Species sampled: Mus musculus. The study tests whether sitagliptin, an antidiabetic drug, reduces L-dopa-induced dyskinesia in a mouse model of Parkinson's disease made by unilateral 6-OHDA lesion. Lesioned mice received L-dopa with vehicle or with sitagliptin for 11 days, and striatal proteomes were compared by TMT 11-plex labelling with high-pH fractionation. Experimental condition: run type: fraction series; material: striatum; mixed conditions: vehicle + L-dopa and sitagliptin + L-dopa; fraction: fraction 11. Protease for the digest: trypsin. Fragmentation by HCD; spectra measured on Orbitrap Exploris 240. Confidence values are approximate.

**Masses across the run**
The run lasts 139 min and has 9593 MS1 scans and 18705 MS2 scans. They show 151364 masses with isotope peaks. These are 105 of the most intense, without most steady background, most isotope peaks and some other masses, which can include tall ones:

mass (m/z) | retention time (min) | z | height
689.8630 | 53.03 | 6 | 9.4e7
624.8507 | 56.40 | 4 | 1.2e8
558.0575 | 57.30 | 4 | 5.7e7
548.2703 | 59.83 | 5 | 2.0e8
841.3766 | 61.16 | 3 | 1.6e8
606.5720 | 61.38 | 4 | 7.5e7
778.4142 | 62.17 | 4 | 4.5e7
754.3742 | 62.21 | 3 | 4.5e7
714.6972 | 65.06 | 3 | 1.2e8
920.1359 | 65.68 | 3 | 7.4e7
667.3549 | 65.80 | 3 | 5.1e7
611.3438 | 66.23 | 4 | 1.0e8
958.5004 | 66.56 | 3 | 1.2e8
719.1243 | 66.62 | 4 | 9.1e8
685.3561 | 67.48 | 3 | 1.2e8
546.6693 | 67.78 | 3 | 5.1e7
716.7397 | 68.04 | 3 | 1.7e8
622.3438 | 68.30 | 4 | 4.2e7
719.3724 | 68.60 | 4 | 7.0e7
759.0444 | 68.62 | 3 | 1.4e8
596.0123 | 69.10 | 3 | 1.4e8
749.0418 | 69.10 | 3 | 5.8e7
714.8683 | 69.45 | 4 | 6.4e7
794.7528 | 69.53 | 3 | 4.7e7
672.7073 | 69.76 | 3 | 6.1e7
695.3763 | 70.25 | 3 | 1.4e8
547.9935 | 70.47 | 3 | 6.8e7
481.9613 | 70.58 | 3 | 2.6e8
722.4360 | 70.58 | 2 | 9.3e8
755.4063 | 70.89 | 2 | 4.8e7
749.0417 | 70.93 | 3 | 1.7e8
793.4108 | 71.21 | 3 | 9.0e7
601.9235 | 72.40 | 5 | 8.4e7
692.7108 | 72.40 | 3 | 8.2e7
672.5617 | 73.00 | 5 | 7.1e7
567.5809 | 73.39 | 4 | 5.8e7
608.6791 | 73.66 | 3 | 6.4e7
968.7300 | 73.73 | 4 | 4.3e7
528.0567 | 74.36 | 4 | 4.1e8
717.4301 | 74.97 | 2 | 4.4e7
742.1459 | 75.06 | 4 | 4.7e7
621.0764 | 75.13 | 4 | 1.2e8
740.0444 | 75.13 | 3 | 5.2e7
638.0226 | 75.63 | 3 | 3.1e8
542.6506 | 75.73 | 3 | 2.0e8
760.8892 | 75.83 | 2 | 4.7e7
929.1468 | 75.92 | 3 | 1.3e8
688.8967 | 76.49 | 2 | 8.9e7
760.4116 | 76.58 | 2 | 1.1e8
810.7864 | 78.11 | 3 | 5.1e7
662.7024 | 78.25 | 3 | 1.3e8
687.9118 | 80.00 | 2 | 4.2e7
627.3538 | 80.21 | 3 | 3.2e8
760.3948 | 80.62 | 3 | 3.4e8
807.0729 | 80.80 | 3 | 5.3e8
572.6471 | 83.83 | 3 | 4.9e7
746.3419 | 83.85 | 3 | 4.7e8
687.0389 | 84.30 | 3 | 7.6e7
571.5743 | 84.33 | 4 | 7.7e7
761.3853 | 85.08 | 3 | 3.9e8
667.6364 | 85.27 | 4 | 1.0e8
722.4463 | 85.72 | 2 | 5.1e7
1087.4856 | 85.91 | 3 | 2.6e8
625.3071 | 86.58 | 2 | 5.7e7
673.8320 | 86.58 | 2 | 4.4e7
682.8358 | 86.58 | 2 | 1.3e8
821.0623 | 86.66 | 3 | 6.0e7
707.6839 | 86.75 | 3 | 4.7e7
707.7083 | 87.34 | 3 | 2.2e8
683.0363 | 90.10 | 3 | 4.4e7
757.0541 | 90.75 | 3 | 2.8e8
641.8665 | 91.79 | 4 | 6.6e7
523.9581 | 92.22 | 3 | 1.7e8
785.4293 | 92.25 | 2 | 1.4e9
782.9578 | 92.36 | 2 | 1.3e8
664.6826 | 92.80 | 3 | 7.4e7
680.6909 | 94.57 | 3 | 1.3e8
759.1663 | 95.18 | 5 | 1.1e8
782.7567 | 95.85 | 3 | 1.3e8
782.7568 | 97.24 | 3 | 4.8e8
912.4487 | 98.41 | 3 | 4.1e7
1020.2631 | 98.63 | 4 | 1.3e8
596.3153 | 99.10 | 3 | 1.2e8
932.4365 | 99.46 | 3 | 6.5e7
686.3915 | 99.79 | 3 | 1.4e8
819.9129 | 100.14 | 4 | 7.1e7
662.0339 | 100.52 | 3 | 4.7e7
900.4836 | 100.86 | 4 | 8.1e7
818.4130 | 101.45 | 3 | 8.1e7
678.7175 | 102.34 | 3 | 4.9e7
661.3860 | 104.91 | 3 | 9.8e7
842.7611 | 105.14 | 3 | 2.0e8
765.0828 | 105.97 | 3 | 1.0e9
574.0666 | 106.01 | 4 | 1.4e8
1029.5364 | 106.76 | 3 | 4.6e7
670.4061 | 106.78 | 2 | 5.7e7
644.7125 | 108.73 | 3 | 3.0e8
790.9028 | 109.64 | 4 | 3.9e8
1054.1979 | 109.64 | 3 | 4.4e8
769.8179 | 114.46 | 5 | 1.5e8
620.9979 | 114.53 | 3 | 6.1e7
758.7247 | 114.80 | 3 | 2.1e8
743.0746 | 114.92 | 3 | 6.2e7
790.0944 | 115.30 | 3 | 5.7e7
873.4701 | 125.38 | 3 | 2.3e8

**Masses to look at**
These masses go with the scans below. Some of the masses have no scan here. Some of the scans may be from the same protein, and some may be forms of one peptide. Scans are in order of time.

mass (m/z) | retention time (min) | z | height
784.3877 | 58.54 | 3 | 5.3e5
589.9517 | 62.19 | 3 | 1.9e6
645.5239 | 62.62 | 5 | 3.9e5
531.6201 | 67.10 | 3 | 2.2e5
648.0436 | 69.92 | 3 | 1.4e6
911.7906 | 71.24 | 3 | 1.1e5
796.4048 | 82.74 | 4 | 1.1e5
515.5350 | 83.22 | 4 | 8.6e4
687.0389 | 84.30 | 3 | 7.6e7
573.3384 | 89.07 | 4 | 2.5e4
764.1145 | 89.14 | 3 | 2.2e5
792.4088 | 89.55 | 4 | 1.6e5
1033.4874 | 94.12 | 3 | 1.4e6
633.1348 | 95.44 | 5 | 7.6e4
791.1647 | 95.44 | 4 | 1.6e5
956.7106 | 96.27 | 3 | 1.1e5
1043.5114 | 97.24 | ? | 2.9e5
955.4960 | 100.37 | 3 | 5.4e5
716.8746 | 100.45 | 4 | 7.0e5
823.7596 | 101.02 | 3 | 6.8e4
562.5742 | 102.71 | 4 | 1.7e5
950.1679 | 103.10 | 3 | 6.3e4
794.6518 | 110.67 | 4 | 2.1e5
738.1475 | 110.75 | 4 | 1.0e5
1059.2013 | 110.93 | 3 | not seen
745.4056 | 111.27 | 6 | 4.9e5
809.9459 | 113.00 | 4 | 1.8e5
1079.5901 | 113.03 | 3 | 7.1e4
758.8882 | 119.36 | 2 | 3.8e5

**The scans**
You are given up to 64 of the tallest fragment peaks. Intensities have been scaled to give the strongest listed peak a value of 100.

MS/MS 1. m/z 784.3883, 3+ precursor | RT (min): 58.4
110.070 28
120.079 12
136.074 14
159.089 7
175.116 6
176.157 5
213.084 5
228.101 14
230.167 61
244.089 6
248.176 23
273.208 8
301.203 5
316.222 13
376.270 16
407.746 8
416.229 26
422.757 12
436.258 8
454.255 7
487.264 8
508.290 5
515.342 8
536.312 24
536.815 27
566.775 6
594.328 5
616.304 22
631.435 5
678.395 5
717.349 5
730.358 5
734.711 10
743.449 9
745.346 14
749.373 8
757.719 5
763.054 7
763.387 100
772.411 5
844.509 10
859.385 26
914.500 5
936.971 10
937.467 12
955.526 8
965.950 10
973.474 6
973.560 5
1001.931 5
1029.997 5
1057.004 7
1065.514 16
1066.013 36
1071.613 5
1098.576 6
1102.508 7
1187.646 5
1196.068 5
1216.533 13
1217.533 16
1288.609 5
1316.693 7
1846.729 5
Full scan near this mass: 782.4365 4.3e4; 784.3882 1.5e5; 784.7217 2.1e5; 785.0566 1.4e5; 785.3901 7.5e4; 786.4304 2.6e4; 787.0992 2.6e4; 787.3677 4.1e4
Plausible peptides:
#1 [TMT6plex]-ADAEENLEDVM[Oxidation]EEVRK[TMT6plex] [0.99]
From: G-protein coupled receptor-associated protein LMBRD2 (Lmbrd2, Q8C561)
Peak identities: cleaved tag (230.167), b6 (859.385), b2 (416.229), b4 (616.304), y1 (376.270), b9 13C (1217.533), b5 (745.346), y3++ (316.222), b9 (1216.533), y4-NH3 (743.449), y2-NH3 (515.342), b3 (487.264), a1 (273.208), y5-H2O++ (436.258), p-CH4SO+++ (763.054), a5 (717.349), y7-CH4SO (1071.613), y3 (631.435), b1 (301.203)

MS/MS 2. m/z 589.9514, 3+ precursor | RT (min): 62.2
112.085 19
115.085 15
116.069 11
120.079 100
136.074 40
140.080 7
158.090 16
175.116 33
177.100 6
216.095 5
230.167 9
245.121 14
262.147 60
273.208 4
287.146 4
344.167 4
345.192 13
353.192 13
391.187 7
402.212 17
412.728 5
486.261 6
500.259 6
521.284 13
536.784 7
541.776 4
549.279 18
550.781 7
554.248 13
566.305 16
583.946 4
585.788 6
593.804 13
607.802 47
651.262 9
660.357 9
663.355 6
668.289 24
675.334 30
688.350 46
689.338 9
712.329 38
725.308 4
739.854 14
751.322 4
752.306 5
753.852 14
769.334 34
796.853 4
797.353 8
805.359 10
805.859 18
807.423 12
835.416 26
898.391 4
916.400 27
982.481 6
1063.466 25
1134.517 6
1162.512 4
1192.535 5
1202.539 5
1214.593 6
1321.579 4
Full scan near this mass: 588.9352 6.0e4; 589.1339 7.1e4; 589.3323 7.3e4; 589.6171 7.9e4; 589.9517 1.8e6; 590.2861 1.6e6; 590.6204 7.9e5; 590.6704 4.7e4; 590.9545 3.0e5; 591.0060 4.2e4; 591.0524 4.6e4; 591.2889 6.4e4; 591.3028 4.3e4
Plausible peptides:
#1 [TMT6plex]-DGFRFFTNYESR [0.99]
From: Pyridoxine-5'-phosphate oxidase (Pnpo, Q91XF0)
Peak identities: imm(F) (120.079), y2 (262.147), b8++ (607.802), b4-NH3 (688.350), imm(Y) (136.074), y11++ (712.329), y6 (769.334), y1 (175.116), y7 (916.400), b5-NH3 (835.416), y8 (1063.466), y5 (668.289), imm(R-NH3) (112.085), b3 (549.279), b2 (402.212), y1-NH3 (158.090), b10++ (753.852), y2-NH3 (245.121), a3 (521.284), b1 (345.192), b4++ (353.192), y4 (554.248), b9++ (689.338), cleaved tag (230.167), y5-NH3 (651.262), y3 (391.187), b7++ (550.781), b8 (1214.593), b6-NH3 (982.481), b6++ (500.259), y9-NH3 (1202.539), int(TN) (216.095), y6-NH3 (752.306), b7-H2O++ (541.776), y7-H2O (898.391), p-H2O+++ (583.946), y6-H2O (751.322)

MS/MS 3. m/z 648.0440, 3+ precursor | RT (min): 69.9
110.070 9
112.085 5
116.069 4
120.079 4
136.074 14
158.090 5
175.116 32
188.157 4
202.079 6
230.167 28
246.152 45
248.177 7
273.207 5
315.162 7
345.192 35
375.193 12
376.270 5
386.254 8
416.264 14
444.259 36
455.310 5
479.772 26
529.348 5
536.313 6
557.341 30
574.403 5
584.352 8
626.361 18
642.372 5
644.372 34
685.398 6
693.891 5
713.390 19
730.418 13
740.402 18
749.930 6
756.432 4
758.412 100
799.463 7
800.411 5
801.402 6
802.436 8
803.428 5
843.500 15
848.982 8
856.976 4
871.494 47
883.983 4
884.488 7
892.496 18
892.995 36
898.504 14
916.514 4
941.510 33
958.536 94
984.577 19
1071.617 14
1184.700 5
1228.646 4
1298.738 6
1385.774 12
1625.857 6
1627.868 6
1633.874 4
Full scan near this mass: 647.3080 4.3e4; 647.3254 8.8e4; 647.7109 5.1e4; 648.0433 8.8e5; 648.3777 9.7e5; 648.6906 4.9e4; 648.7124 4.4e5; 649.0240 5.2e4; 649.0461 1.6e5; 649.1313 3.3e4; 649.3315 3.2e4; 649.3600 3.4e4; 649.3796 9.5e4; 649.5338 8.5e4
Plausible peptides:
#1 [TMT6plex]-DVLSNLIPK[TMT6plex]EQ[Deamidated]AR [0.99]
From: Citrate synthase, mitochondrial (Cs, Q9CZU6)
Peak identities: b5 (758.412), y6 (958.536), b6 (871.494), y2 (246.152), b2 (444.259), b1 (345.192), b4 (644.372), y6-NH3 (941.510), y1 (175.116), b3 (557.341), cleaved tag (230.167), y6++ (479.772), int(PK[TMT6plex]EQ[Deamidated]) (713.390), b7 (984.577), b4-H2O (626.361), b5-H2O (740.402), a6 (843.500), y7 (1071.617), a2 (416.264), a5 (730.418), y3 (375.193), y10 (1385.774), int(PK[TMT6plex]E) (584.352), b11++ (848.982), y12++ (799.463), int(LSN) (315.162), int(SN) (202.079), y7++ (536.313), y11++ (749.930), y9 (1298.738), y1-NH3 (158.090), imm(R-NH3) (112.085), a3 (529.348), int(PK[TMT6plex]) (455.310), y8 (1184.700)

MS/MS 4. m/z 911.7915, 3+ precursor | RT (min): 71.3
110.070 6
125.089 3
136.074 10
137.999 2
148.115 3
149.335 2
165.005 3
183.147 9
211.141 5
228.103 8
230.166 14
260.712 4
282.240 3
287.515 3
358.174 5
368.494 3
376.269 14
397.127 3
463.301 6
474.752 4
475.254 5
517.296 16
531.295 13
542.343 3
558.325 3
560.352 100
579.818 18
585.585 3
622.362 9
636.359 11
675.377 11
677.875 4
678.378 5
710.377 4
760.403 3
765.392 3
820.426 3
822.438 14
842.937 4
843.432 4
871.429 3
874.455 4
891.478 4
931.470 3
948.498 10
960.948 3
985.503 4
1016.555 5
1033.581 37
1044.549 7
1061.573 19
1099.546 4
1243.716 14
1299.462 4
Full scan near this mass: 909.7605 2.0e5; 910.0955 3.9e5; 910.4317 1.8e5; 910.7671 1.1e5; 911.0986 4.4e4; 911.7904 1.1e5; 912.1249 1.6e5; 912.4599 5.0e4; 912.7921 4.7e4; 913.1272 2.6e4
Plausible peptides:
#1 [TMT6plex]-YREVNGLPIM[Oxidation]ESNYFDPSK[TMT6plex] [0.99]
From: NADH dehydrogenase [ubiquinone] 1 beta subcomplex subunit 11, mitochondrial (Ndufb11, O09111)
Peak identities: y3 (560.352), a7 (1033.581), b7 (1061.573), b8++ (579.818), y5 (822.438), y1 (376.269), cleaved tag (230.166), b7++ (531.295), b9++ (636.359), y4 (675.377), b6 (948.498), imm(Y) (136.074), int(LP-CO) (183.147), b7-NH3 (1044.549), y2 (463.301), int(PIM[Oxidation]) (358.174), int(LP) (211.141), y7 (1099.546), b5 (891.478), b6++ (474.752), b5-NH3 (874.455), y6 (985.503), b6-NH3 (931.470), b4-NH3 (760.403), y3-H2O (542.343), b11-H2O++ (765.392)

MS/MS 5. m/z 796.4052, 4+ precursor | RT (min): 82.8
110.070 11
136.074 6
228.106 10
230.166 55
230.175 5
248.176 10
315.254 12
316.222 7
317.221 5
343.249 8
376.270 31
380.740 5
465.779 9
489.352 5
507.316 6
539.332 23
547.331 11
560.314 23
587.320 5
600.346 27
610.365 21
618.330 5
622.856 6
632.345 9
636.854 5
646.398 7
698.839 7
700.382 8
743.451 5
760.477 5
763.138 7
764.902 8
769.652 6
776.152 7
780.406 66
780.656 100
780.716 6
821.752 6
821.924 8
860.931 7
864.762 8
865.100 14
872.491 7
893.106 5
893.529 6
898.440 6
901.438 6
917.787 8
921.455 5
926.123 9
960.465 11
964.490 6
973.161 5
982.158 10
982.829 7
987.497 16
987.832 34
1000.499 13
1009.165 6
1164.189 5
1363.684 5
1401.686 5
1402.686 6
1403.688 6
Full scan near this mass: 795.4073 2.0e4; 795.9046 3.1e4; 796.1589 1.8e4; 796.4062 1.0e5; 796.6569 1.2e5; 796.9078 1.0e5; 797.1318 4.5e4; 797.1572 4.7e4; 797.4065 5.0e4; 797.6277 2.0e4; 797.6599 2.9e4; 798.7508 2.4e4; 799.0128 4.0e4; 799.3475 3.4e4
Plausible peptides:
#1 [TMT6plex]-LM[Oxidation]TEK[TMT6plex]ADAEENLEDVMEEVRK[TMT6plex] [0.90]
From: G-protein coupled receptor-associated protein LMBRD2 (Lmbrd2, Q8C561)
Peak identities: p-CH4SO++++ 13C (780.656), p-CH4SO++++ (780.406), cleaved tag (230.166), y1 (376.270), y7++ (560.314), y18+++ 13C (865.100), a1 (315.254), y14++ (960.465), b7++ (632.345), b1 (343.249), y18+++ (864.762), y5-NH3 (872.491), y3++ (316.222), y19+++ (898.440), y17+++ (821.752), y4-NH3 (743.451), y9 (1363.684), y4++ (380.740), y4 (760.477)

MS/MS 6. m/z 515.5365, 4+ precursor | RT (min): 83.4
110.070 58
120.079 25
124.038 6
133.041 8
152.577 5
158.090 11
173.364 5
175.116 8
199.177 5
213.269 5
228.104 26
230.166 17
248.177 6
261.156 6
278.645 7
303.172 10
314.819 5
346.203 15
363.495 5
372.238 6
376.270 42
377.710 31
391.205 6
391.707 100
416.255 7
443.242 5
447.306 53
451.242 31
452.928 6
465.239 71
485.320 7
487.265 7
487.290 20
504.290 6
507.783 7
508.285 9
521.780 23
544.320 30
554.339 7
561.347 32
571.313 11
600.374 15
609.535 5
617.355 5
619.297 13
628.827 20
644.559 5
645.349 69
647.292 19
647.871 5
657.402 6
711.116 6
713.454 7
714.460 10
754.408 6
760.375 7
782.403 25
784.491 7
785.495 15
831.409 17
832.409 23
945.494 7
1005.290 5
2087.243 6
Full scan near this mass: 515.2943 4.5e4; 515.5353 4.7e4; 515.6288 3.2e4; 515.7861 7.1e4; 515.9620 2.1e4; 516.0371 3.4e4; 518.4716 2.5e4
Plausible peptides:
#1 [TMT6plex]-AALC[Carbamidomethyl]HFIVDELNAK[TMT6plex] [0.90]
From: Beta-soluble NSF attachment protein (Napb, P28663)
Peak identities: b5++ (391.707), b6++ (465.239), b4 (645.349), imm(H) (110.070), y2 (447.306), y1 (376.270), y3 (561.347), y6-NH3++ (451.242), y3-NH3 (544.320), b5 (782.403), imm(F) (120.079), b7++ (521.780), b9++ (628.827), cleaved tag (230.166), b8++ (571.313), imm(C(cam)) (133.041), b3 (485.320), b2 (372.238), int(FI) (261.156), y4-NH3 (657.402), a5 (754.408), a4 (617.355)

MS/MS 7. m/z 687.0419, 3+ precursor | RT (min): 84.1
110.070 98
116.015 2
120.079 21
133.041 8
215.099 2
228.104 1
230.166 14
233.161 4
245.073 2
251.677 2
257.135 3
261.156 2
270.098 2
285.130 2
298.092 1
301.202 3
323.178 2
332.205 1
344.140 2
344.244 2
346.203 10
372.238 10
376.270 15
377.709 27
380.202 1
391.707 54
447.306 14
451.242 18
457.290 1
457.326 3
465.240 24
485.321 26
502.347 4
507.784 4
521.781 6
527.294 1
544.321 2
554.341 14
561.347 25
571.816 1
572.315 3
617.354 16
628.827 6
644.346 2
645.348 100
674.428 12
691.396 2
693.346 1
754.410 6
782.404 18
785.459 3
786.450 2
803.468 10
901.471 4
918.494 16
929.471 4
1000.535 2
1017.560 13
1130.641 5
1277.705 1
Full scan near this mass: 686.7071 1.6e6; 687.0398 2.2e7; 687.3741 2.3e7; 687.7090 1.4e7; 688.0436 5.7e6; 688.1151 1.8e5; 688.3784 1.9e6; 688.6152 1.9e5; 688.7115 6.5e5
Same neutral mass as scan 6, at another charge. Shared peaks include that scan's b5, b5++, b6++, b7++, b9++, y1, y2 and y3.
Plausible peptides:
#1 [TMT6plex]-AALC[Carbamidomethyl]HFIVDELNAK[TMT6plex] [0.99]
From: Beta-soluble NSF attachment protein (Napb, P28663)
Peak identities: b4 (645.348), imm(H) (110.070), b5++ (391.707), b3 (485.321), y3 (561.347), b6++ (465.240), imm(F) (120.079), y6-NH3++ (451.242), b5 (782.404), y6 (918.494), a4 (617.354), y1 (376.270), cleaved tag (230.166), y2 (447.306), y7 (1017.560), y4 (674.428), y5 (803.468), b2 (372.238), imm(C(cam)) (133.041), a5 (754.410), b7++ (521.781), b9++ (628.827), y8 (1130.641), int(FI-CO) (233.161), y6-NH3 (901.471), b6 (929.471), y5-H2O (785.459), b1 (301.202), a3 (457.326), int(HF-CO) (257.135), y3-NH3 (544.321), int(FI) (261.156), int(C[Carbamidomethyl]H-CO) (270.098), int(HF) (285.130), int(DE) (245.073), y5-NH3 (786.450), int(VDE) (344.140), a2 (344.244), y7-NH3 (1000.535), int(VD) (215.099), y9 (1277.705), b10++ (693.346), int(C[Carbamidomethyl]H) (298.092)

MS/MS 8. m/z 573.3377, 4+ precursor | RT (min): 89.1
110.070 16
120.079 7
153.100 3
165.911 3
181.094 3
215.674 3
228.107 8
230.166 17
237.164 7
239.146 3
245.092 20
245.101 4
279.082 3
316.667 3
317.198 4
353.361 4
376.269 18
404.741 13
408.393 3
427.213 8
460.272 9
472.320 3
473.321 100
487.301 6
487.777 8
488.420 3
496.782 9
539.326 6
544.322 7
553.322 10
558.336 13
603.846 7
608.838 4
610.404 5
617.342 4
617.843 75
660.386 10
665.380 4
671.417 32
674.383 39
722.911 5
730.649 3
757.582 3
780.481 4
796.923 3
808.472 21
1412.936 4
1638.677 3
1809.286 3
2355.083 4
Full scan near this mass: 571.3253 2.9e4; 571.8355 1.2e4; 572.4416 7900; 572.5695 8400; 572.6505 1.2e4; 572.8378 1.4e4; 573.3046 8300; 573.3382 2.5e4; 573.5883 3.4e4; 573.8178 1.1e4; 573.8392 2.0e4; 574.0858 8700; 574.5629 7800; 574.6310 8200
Plausible peptides:
#1 [TMT6plex]-SVAAIHPSLEIPM[Oxidation]LIPK[TMT6plex] [0.99]
From: Phosphoribosyl pyrophosphate synthase-associated protein 2 (Prpsap2, Q8R574)
Peak identities: y2 (473.321), b10++ (617.843), b11++ (674.383), b5 (671.417), b6 (808.472), int(PM[Oxidation]) (245.092), y1 (376.269), cleaved tag (230.166), imm(H) (110.070), b6++ (404.741), b4 (558.336), b9++ (553.322), b8++ (496.782), int(PSLE) (427.213), b8-H2O++ (487.777), b9-H2O++ (544.322), y2++ (237.164), b3 (487.301), b12++ (722.911), a6 (780.481), b1 (317.198), b10-H2O++ (608.838), b11-H2O++ (665.380)

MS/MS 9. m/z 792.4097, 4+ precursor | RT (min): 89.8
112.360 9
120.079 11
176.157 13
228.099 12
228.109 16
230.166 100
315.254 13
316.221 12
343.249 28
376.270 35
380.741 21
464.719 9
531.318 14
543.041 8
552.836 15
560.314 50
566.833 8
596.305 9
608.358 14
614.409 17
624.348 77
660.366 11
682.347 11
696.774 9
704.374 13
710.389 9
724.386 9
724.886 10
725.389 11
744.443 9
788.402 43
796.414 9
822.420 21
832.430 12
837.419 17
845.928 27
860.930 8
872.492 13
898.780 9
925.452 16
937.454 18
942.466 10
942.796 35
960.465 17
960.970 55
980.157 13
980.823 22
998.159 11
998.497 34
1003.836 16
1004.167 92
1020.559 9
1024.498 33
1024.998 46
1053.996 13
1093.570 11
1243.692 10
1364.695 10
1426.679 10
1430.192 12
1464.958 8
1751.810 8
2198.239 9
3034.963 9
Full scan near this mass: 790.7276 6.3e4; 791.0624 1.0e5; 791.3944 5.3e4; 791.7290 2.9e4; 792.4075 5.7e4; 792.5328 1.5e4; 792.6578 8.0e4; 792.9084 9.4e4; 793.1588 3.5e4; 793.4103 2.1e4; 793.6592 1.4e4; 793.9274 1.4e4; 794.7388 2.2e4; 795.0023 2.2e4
Against scan 5, this peptide measures about 15.98 Da lighter. Recurring here: scan 5's b1, y1, y3++, y4++, y7++ and y14++. Moved by the same mass, divided by the ion's charge: that scan's b7++ to 624.348.
Plausible peptides:
#1 [TMT6plex]-LMTEK[TMT6plex]ADAEENLEDVMEEVRK[TMT6plex] [0.99]
From: G-protein coupled receptor-associated protein LMBRD2 (Lmbrd2, Q8C561)
Peak identities: cleaved tag (230.166), b7++ (624.348), y7++ (560.314), b14++ 13C (1024.998), y1 (376.270), b14++ (1024.498), b1 (343.249), b11++ (845.928), y4++ (380.741), b11-NH3++ (837.419), y3-NH3 (614.409), y14++ (960.465), b5++ (531.318), a1 (315.254), b4 (704.374), y5-NH3 (872.492), y3++ (316.221), b9++ 13C2 (725.389), y9++ (682.347), b9++ 13C (724.886), y6 (1020.559), b9++ (724.386), b6++ (566.833)

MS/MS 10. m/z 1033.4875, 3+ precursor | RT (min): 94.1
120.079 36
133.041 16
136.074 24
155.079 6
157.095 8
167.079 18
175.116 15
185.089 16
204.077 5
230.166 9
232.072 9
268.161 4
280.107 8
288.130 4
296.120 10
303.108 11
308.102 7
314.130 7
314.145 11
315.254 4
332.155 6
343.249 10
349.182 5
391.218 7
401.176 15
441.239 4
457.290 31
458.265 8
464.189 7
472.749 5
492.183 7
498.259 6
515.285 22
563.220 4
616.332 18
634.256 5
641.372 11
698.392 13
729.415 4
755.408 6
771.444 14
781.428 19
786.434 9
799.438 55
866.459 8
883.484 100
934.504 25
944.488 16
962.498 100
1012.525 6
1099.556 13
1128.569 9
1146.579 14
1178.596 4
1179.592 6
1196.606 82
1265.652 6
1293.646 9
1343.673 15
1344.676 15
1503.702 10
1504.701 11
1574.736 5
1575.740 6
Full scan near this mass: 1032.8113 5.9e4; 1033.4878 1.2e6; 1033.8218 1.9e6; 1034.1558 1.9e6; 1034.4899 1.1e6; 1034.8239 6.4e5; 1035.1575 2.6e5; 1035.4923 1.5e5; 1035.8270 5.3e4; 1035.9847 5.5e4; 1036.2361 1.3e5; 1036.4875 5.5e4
Plausible peptides:
#1 [TMT6plex]-INPSGTYPSFC[Carbamidomethyl]AAC[Carbamidomethyl]FPSEPGLTGPSVR [0.99]
From: Methionine--tRNA ligase, mitochondrial (Mars2, Q499X9)
Peak identities: b7 (962.498), y9 (883.484), y12 (1196.606), b6 (799.438), imm(F) (120.079), b2 (457.290), a7 (934.504), imm(Y) (136.074), y5 (515.285), b6-H2O (781.428), int(PS-H2O) (167.079), y6 (616.332), int(PS) (185.089), imm(C(cam)) (133.041), b7-H2O (944.488), y1 (175.116), y13 13C (1344.676), y13 (1343.673), b9 (1146.579), a6 (771.444), b5 (698.392), y11 (1099.556), int(PSF-H2O) (314.145), y14 13C (1504.701), int(C[Carbamidomethyl]AA) (303.108), b4 (641.372), b1 (343.249), int(PSE-H2O) (296.120), y14 (1503.702), cleaved tag (230.166), int(C[Carbamidomethyl]A) (232.072), b10 (1293.646), b9-H2O (1128.569), y8 (786.434), int(FC[Carbamidomethyl]-CO) (280.107), int(PS-CO) (157.095), y9-NH3 (866.459), y4 (458.265), int(PSE) (314.130), int(FC[Carbamidomethyl]) (308.102), int(PSFC[Carbamidomethyl]) (492.183), int(PSF) (332.155), y10 (1012.525), int(PG) (155.079), y5-NH3 (498.259), y15 13C (1575.740), a10 (1265.652), int(C[Carbamidomethyl]A-CO) (204.077), int(PSFC[Carbamidomethyl]AA) (634.256), y15 (1574.736), y4-NH3 (441.239), int(PSFC[Carbamidomethyl]A) (563.220), y7 (729.415), y12-H2O (1178.596), int(PGL) (268.161), a1 (315.254)

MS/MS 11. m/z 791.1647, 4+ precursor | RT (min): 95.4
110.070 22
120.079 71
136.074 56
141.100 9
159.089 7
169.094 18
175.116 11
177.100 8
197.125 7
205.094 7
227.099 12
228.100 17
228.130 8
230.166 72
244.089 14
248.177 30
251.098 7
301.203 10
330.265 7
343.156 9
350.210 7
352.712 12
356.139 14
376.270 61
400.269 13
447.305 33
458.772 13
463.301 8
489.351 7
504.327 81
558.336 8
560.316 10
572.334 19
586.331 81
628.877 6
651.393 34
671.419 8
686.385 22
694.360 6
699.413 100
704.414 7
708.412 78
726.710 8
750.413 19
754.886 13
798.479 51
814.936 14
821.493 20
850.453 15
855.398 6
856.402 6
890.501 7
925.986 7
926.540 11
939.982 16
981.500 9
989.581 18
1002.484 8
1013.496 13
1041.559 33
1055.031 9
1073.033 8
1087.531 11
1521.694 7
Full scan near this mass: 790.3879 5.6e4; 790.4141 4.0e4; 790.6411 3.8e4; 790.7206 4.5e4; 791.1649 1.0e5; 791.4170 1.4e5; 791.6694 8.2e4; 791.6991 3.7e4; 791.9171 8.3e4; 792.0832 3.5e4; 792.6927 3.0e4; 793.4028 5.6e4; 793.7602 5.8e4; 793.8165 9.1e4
Plausible peptides:
#1 [TMT6plex]-AVGEIVQDYDSDK[TMT6plex]M[Oxidation]FPALGFGAK[TMT6plex] [0.99]
From: Copine-8 (Cpne8, Q9DC53)
Peak identities: b5 (699.413), b4 (586.331), y3 (504.327), y5 (708.412), cleaved tag (230.166), imm(F) (120.079), y1 (376.270), imm(Y) (136.074), b6 (798.479), y4 (651.393), b8 (1041.559), y2 (447.305), y6 (821.493), y8 (989.581), int(PA) (169.094), b13++ (939.982), int(QD) (244.089), b14++ (1013.496), b2 (400.269), b7 (926.540), b1 (301.203), y9-NH3++ (560.316), int(PA-CO) (141.100), int(VQD) (343.156), a4 (558.336), int(VQ) (228.130), a5 (671.419), int(GF-CO) (177.100), int(GF) (205.094), b12 (1521.694)

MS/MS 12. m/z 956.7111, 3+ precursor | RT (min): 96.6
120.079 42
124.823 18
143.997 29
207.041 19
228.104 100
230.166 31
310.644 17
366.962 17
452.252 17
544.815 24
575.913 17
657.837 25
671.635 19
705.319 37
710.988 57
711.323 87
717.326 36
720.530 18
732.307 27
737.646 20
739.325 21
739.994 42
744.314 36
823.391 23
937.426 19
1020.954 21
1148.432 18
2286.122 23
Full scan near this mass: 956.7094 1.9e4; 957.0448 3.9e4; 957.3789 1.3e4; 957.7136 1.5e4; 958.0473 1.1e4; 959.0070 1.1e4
Plausible peptides: unidentified

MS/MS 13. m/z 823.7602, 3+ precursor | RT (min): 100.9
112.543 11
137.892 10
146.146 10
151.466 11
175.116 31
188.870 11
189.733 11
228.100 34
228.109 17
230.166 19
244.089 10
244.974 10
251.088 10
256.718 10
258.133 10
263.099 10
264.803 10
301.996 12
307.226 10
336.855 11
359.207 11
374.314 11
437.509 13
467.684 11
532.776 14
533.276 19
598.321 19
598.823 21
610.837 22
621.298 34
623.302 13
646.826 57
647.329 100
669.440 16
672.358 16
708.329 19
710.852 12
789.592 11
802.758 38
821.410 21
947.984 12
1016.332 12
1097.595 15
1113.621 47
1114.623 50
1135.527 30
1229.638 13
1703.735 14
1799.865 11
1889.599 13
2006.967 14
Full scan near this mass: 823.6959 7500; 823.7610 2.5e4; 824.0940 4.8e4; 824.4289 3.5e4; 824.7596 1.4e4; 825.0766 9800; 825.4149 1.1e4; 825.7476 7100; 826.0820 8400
Plausible peptides:
#1 [TMT6plex]-EFDSISRLDQWLTTM[Oxidation]LLR [0.90]
From: Beta-soluble NSF attachment protein (Napb, P28663)
Peak identities: b9++ (646.826), y9-CH4SO 13C (1114.623), y9-CH4SO (1113.621), b3 (621.298), y1 (175.116), b5 (821.410), cleaved tag (230.166), b4 (708.329), b7++ (532.776), b10++ (710.852), b1 (359.207)

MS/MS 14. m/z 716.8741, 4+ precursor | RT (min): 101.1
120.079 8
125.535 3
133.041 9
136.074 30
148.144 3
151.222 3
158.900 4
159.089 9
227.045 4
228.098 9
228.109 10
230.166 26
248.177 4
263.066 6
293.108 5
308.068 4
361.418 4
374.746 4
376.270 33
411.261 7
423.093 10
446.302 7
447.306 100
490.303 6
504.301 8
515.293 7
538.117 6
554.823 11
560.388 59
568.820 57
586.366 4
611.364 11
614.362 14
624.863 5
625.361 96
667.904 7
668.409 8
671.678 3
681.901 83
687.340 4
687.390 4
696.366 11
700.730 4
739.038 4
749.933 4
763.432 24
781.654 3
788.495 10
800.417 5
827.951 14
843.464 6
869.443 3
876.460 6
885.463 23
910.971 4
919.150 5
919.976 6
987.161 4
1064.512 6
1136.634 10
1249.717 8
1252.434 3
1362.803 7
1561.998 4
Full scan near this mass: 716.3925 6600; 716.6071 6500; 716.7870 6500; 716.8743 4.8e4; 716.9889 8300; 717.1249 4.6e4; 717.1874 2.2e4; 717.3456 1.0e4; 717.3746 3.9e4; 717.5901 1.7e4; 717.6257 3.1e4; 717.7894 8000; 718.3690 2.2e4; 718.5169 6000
Plausible peptides:
#1 [TMT6plex]-AK[TMT6plex]YWELIYEDC[Carbamidomethyl]M[Oxidation]DLIAK[TMT6plex] [0.99]
From: Citrate synthase, mitochondrial (Cs, Q9CZU6)
Peak identities: y2 (447.306), b6++ (625.361), b7++ (681.901), y3 (560.388), b5++ (568.820), y1 (376.270), imm(Y) (136.074), cleaved tag (230.166), b8++ (763.432), b10++ (885.463), b9++ (827.951), y5 (788.495), int(DC[Carbamidomethyl]M[Oxidation]) (423.093), b5 (1136.634), imm(C(cam)) (133.041), imm(W) (159.089), b6 (1249.717), b4++ (504.301), b3++ (411.261), b7 (1362.803), b10-H2O++ (876.460), int(M[Oxidation]D) (263.066), int(DC[Carbamidomethyl]M[Oxidation]D) (538.117), int(YE) (293.108), int(C[Carbamidomethyl]M[Oxidation]) (308.068)

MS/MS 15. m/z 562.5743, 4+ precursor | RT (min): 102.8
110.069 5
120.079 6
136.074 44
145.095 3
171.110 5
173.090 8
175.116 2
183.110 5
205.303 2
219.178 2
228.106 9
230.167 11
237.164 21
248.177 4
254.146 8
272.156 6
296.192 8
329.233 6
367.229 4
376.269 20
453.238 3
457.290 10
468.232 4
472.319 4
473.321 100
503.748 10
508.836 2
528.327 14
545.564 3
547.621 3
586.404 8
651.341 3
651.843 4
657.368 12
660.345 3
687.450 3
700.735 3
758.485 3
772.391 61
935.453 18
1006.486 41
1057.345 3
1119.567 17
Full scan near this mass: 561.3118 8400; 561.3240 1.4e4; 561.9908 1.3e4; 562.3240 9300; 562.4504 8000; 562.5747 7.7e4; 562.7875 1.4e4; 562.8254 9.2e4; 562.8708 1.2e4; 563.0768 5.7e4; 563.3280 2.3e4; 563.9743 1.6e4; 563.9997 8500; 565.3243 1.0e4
Plausible peptides:
#1 [TMT6plex]-VQAEDYALVTAVATLPK[TMT6plex] [0.99]
From: Methionine--tRNA ligase, mitochondrial (Mars2, Q499X9)
Peak identities: y2 (473.321), b5 (772.391), imm(Y) (136.074), b7 (1006.486), y2++ (237.164), y1 (376.269), b6 (935.453), b8 (1119.567), b3 (528.327), b4 (657.368), cleaved tag (230.167), b2 (457.290), y3 (586.404), int(VTA-H2O) (254.146), int(TA) (173.090), b1 (329.233), int(VTA) (272.156), int(AV) (171.110), int(TA-CO) (145.095), y5 (758.485), y4 (687.450)

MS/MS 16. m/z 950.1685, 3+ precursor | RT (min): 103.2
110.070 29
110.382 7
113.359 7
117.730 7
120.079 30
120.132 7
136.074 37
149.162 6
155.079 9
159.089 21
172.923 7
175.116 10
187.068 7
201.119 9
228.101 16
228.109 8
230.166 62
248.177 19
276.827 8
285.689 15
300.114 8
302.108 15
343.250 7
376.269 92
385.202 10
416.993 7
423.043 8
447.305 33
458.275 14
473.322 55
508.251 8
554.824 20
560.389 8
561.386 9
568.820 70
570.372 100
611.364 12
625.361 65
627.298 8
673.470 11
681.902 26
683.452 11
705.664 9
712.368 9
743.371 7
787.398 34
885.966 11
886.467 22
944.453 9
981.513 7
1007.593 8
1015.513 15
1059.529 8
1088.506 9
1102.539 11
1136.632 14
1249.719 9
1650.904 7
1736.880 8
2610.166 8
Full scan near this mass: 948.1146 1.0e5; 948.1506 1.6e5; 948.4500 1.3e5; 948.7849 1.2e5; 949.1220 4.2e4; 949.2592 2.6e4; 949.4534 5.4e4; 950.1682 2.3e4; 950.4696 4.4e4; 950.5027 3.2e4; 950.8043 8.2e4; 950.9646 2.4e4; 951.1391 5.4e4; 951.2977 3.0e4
Against scan 14, the neutral mass is about 15.98 Da lighter. Recurring here: scan 14's b5, b5++, b6, b6++, b7++, y1, y2 and y3.
Plausible peptides:
#1 [TMT6plex]-AK[TMT6plex]YWELIYEDC[Carbamidomethyl]MDLIAK[TMT6plex] [0.99]
From: Citrate synthase, mitochondrial (Cs, Q9CZU6)
Peak identities: y1 (376.269), b5++ (568.820), b6++ (625.361), cleaved tag (230.166), imm(Y) (136.074), y2 (447.305), b7++ (681.902), imm(W) (159.089), b5 (1136.632), y4 (673.470), b13++ (1088.506), b6 (1249.719), y3 (560.389), b4 (1007.593)

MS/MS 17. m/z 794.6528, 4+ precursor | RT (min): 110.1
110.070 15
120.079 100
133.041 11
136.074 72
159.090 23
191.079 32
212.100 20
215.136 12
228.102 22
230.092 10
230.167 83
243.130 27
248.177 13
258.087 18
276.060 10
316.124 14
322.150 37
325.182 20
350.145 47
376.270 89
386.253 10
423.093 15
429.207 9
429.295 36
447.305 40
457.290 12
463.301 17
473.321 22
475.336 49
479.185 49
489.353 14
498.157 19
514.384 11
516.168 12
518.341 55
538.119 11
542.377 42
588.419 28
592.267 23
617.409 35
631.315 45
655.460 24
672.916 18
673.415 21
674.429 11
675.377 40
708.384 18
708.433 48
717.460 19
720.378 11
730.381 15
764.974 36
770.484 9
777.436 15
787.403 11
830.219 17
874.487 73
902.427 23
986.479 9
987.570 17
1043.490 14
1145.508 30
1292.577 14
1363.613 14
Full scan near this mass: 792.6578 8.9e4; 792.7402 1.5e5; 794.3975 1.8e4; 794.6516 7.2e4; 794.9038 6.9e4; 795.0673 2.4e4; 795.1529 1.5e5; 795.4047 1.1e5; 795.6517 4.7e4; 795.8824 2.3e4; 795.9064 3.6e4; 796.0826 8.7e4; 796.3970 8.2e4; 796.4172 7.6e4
Plausible peptides:
#1 YWELIYEDC[Carbamidomethyl]M[Oxidation]DLIAK[TMT6plex]LPC[Carbamidomethyl]VAAK[TMT6plex] [0.99]
From: Citrate synthase, mitochondrial (Cs, Q9CZU6)
Peak identities: y1 (376.270), cleaved tag (230.167), y6 (874.487), imm(Y) (136.074), y3 (518.341), b3 (479.185), y9++ (708.433), b2 (350.145), int(IAK[TMT6plex]) (542.377), y2 (447.305), a2 (322.150), y2-H2O (429.295), y10++ (764.974), y4 (617.409), int(LIAK[TMT6plex]) (655.460), b4 (592.267), imm(W) (159.090), y8++ 13C (673.415), y8++ (672.916), y7 (987.570), int(DC[Carbamidomethyl]M[Oxidation]) (423.093), y5 (777.436), int(DC[Carbamidomethyl]M[Oxidation]D) (538.119), imm(C(cam)) (133.041), int(WEL) (429.207)

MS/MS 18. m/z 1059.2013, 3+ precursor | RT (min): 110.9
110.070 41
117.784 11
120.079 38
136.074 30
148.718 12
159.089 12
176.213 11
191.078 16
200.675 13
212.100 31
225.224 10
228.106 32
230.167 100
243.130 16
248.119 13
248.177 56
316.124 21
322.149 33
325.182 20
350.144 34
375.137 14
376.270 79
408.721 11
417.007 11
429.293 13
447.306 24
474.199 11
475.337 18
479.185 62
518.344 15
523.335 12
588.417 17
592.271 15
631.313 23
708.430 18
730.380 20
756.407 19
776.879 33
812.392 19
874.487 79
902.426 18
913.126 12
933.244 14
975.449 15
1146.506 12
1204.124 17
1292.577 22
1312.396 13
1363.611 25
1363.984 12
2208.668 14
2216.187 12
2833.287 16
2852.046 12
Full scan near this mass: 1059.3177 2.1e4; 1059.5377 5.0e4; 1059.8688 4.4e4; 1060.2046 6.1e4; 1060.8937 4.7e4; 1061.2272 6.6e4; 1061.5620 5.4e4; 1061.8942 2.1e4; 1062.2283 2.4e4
Same neutral mass as scan 17, at another charge. Recurring here: scan 17's b2, b3, b4, y1, y2, y3, y6 and y9++.
Plausible peptides:
#1 YWELIYEDC[Carbamidomethyl]M[Oxidation]DLIAK[TMT6plex]LPC[Carbamidomethyl]VAAK[TMT6plex] [0.90]
From: Citrate synthase, mitochondrial (Cs, Q9CZU6)
Peak identities: cleaved tag (230.167), y6 (874.487), y1 (376.270), b3 (479.185), b2 (350.144), a2 (322.149), imm(Y) (136.074), y2 (447.306), y9++ (708.430), b4 (592.271), y3 (518.344), y2-H2O (429.293), imm(W) (159.089)

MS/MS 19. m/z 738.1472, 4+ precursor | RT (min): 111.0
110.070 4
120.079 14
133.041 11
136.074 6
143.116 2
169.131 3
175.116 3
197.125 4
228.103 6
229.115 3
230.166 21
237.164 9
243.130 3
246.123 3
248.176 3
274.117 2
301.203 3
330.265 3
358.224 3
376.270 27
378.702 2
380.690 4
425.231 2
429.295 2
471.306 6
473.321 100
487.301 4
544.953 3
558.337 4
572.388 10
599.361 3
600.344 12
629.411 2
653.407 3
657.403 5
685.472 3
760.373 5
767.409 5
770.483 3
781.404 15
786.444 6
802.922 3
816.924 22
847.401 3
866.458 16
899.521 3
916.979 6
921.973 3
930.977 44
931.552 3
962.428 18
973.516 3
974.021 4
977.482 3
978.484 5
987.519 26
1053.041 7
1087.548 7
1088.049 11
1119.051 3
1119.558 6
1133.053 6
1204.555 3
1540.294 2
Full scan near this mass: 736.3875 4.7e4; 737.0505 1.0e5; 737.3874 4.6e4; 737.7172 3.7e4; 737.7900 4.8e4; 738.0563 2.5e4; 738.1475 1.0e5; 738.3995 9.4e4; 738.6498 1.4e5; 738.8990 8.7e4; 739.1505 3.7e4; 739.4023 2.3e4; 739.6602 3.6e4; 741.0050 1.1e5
Plausible peptides:
#1 [TMT6plex]-AGLEC[Carbamidomethyl]SDIEK[TMT6plex]AVELMC[Carbamidomethyl]LVPK[TMT6plex] [0.99]
From: Kalirin (Kalrn, A2CG49)
Peak identities: y2 (473.321), b13++ (930.977), y1 (376.270), b14++ (987.519), b11++ (816.924), cleaved tag (230.166), b7 (962.428), b12++ (866.458), b10++ (781.404), b4 (600.344), imm(C(cam)) (133.041), y3 (572.388), y2++ (237.164), b15++ (1053.041), b3 (471.306), b16++ (1133.053), b5 (760.373), int(EK[TMT6plex]AV) (657.403), int(VP) (197.125), int(EK[TMT6plex]A) (558.337), int(EK[TMT6plex]) (487.301), b2 (358.224), b6 (847.401), int(VP-CO) (169.131), int(LE) (243.130), b9 (1204.555), y4 (685.472), int(C[Carbamidomethyl]L-CO) (246.123), b1 (301.203), b13-H2O++ (921.973), int(DI) (229.115), int(C[Carbamidomethyl]L) (274.117), int(K[TMT6plex]A) (429.295)

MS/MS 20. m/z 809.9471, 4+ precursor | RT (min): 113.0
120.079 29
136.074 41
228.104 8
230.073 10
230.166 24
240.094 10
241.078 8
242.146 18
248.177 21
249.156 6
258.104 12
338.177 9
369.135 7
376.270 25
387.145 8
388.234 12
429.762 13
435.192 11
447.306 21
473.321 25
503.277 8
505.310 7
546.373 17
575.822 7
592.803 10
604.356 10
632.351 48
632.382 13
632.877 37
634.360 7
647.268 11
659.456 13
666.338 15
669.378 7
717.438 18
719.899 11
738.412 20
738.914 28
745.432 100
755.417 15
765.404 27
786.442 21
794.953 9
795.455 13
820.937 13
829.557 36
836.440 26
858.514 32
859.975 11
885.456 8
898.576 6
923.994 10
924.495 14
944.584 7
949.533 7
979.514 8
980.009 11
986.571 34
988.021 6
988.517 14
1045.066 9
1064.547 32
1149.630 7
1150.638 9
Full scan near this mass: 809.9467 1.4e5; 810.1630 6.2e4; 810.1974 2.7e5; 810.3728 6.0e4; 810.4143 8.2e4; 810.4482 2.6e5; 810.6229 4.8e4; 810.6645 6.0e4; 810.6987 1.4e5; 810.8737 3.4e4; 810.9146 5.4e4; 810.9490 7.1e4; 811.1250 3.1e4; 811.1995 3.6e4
Plausible peptides:
#1 [TMT6plex]-ASPFLLQYIQEEIPDYRN[Deamidated]AVIVAK[TMT6plex] [0.98]
From: Phosphoribosyl pyrophosphate synthase-associated protein 2 (Prpsap2, Q8R574)
Peak identities: b5 (745.432), b4 (632.351), imm(Y) (136.074), y6 (829.557), b7 (986.571), b6 (858.514), imm(F) (120.079), y11++ 13C (738.914), y1 (376.270), cleaved tag (230.166), y2 (447.306), y12-NH3++ (786.442), y11++ (738.412), a5 (717.438), int(LQ) (242.146), y3 (546.373), y14++ 13C (924.495), y12++ 13C (795.455), y4 (659.456), b2 (388.234), int(QE) (258.104), int(PDYRN[Deamidated]) (647.268), int(DYR) (435.192), y15-NH3++ 13C (980.009), a4 (604.356), y14++ (923.994), int(QE-H2O) (240.094), b8 13C (1150.638), y12++ (794.953), int(QEE) (387.145), y15-NH3++ (979.514), b8 (1149.630), y7 (944.584), int(QEE-H2O) (369.135), y15++ (988.021)

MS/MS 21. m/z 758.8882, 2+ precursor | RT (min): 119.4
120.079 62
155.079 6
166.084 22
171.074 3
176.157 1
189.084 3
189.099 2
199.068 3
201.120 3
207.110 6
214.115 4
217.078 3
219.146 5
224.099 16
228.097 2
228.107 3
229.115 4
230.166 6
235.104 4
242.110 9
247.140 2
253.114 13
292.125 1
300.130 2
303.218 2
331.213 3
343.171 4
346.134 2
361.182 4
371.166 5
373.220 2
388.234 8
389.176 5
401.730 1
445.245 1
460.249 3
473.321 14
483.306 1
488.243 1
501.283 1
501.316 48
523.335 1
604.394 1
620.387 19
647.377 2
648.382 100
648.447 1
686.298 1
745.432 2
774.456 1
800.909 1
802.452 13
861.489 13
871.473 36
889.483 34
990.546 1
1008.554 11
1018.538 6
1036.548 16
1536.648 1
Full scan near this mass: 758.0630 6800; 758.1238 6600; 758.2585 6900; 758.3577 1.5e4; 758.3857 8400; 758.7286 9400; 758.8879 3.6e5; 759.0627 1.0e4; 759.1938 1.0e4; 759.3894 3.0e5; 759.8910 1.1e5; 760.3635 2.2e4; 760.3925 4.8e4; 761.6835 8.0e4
Plausible peptides:
#1 [TMT6plex]-TGLFPGSFVESF [0.99]
From: E3 ubiquitin-protein ligase SH3RF3 (Sh3rf3, Q8C120)
Peak identities: b4 (648.382), imm(F) (120.079), b3 (501.316), b7-H2O (871.473), b7 (889.483), y1 (166.084), a4 (620.387), int(PGS-H2O) (224.099), b8 (1036.548), a3 (473.321), y2 (253.114), a7 (861.489), b6 (802.452), a8 (1008.554), int(PGS) (242.110), b2 (388.234), int(PG) (155.079), cleaved tag (230.166), b8-H2O (1018.538), int(FV-CO) (219.146), int(FPGS) (389.176), int(VE) (229.115), y2-H2O (235.104), int(ES-CO) (189.084), int(ES) (217.078), int(ES-H2O) (199.068), b1 (331.213), int(VE-CO) (201.120), a1 (303.218), int(FV) (247.140), b5 (745.432), a6 (774.456), int(PGSFV) (488.243), int(GSF) (292.125), b3-H2O (483.306)

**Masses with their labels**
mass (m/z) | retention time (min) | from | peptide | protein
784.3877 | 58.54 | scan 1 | [TMT6plex]-ADAEENLEDVM[Oxidation]EEVRK[TMT6plex] | Lmbrd2
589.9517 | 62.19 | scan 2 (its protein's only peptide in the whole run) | [TMT6plex]-DGFRFFTNYESR | Pnpo (rests on one peptide)
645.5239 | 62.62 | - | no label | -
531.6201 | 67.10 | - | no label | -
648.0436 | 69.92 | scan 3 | [TMT6plex]-DVLSNLIPK[TMT6plex]EQ[Deamidated]AR | Cs
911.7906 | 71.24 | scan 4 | [TMT6plex]-YREVNGLPIM[Oxidation]ESNYFDPSK[TMT6plex] | Ndufb11
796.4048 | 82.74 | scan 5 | [TMT6plex]-LM[Oxidation]TEK[TMT6plex]ADAEENLEDVMEEVRK[TMT6plex] | Lmbrd2
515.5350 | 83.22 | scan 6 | [TMT6plex]-AALC[Carbamidomethyl]HFIVDELNAK[TMT6plex] | Napb
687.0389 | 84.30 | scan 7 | [TMT6plex]-AALC[Carbamidomethyl]HFIVDELNAK[TMT6plex] | Napb
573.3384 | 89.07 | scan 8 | [TMT6plex]-SVAAIHPSLEIPM[Oxidation]LIPK[TMT6plex] | Prpsap2
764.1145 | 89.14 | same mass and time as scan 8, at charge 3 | [TMT6plex]-SVAAIHPSLEIPM[Oxidation]LIPK[TMT6plex] | Prpsap2
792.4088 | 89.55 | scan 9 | [TMT6plex]-LMTEK[TMT6plex]ADAEENLEDVMEEVRK[TMT6plex] | Lmbrd2
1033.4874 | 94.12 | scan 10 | [TMT6plex]-INPSGTYPSFC[Carbamidomethyl]AAC[Carbamidomethyl]FPSEPGLTGPSVR | Mars2
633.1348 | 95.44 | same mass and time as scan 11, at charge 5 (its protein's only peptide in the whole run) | [TMT6plex]-AVGEIVQDYDSDK[TMT6plex]M[Oxidation]FPALGFGAK[TMT6plex] | Cpne8 (rests on one peptide)
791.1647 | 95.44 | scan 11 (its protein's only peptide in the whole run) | [TMT6plex]-AVGEIVQDYDSDK[TMT6plex]M[Oxidation]FPALGFGAK[TMT6plex] | Cpne8 (rests on one peptide)
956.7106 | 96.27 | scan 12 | no label | -
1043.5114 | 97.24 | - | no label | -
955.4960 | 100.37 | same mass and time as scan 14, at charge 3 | [TMT6plex]-AK[TMT6plex]YWELIYEDC[Carbamidomethyl]M[Oxidation]DLIAK[TMT6plex] | Cs
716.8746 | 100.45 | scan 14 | [TMT6plex]-AK[TMT6plex]YWELIYEDC[Carbamidomethyl]M[Oxidation]DLIAK[TMT6plex] | Cs
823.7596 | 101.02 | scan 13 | [TMT6plex]-EFDSISRLDQWLTTM[Oxidation]LLR | Napb
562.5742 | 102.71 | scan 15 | [TMT6plex]-VQAEDYALVTAVATLPK[TMT6plex] | Mars2
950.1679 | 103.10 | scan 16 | [TMT6plex]-AK[TMT6plex]YWELIYEDC[Carbamidomethyl]MDLIAK[TMT6plex] | Cs
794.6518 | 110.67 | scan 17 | YWELIYEDC[Carbamidomethyl]M[Oxidation]DLIAK[TMT6plex]LPC[Carbamidomethyl]VAAK[TMT6plex] | Cs
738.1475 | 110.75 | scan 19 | [TMT6plex]-AGLEC[Carbamidomethyl]SDIEK[TMT6plex]AVELMC[Carbamidomethyl]LVPK[TMT6plex] | Kalrn
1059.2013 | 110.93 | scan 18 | YWELIYEDC[Carbamidomethyl]M[Oxidation]DLIAK[TMT6plex]LPC[Carbamidomethyl]VAAK[TMT6plex] | Cs
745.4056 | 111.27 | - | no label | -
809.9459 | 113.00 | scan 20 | [TMT6plex]-ASPFLLQYIQEEIPDYRN[Deamidated]AVIVAK[TMT6plex] | Prpsap2
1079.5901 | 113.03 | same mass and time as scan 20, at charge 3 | [TMT6plex]-ASPFLLQYIQEEIPDYRN[Deamidated]AVIVAK[TMT6plex] | Prpsap2
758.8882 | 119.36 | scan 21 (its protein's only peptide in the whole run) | [TMT6plex]-TGLFPGSFVESF | Sh3rf3 (rests on one peptide)

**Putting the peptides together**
- Scans 1, 5 and 9: 2 peptides of G-protein coupled receptor-associated protein LMBRD2 (Lmbrd2, Q8C561). These scans cover residues 233-253 of its 694 residues.
- Scans 3, 14, 16, 17 and 18: 3 peptides of Citrate synthase, mitochondrial (Cs, Q9CZU6). These scans cover residues 35-47 and 192-215 of its 464 residues.
- Scans 6, 7 and 13: 2 peptides of Beta-soluble NSF attachment protein (Napb, P28663). These scans cover residues 209-222 and 265-282 of its 298 residues.
- Scans 8 and 20: 2 peptides of Phosphoribosyl pyrophosphate synthase-associated protein 2 (Prpsap2, Q8R574). These scans cover residues 165-188 and 233-249 of its 369 residues.
- Scans 10 and 15: 2 peptides of Methionine--tRNA ligase, mitochondrial (Mars2, Q499X9). These scans cover residues 408-451 of its 586 residues.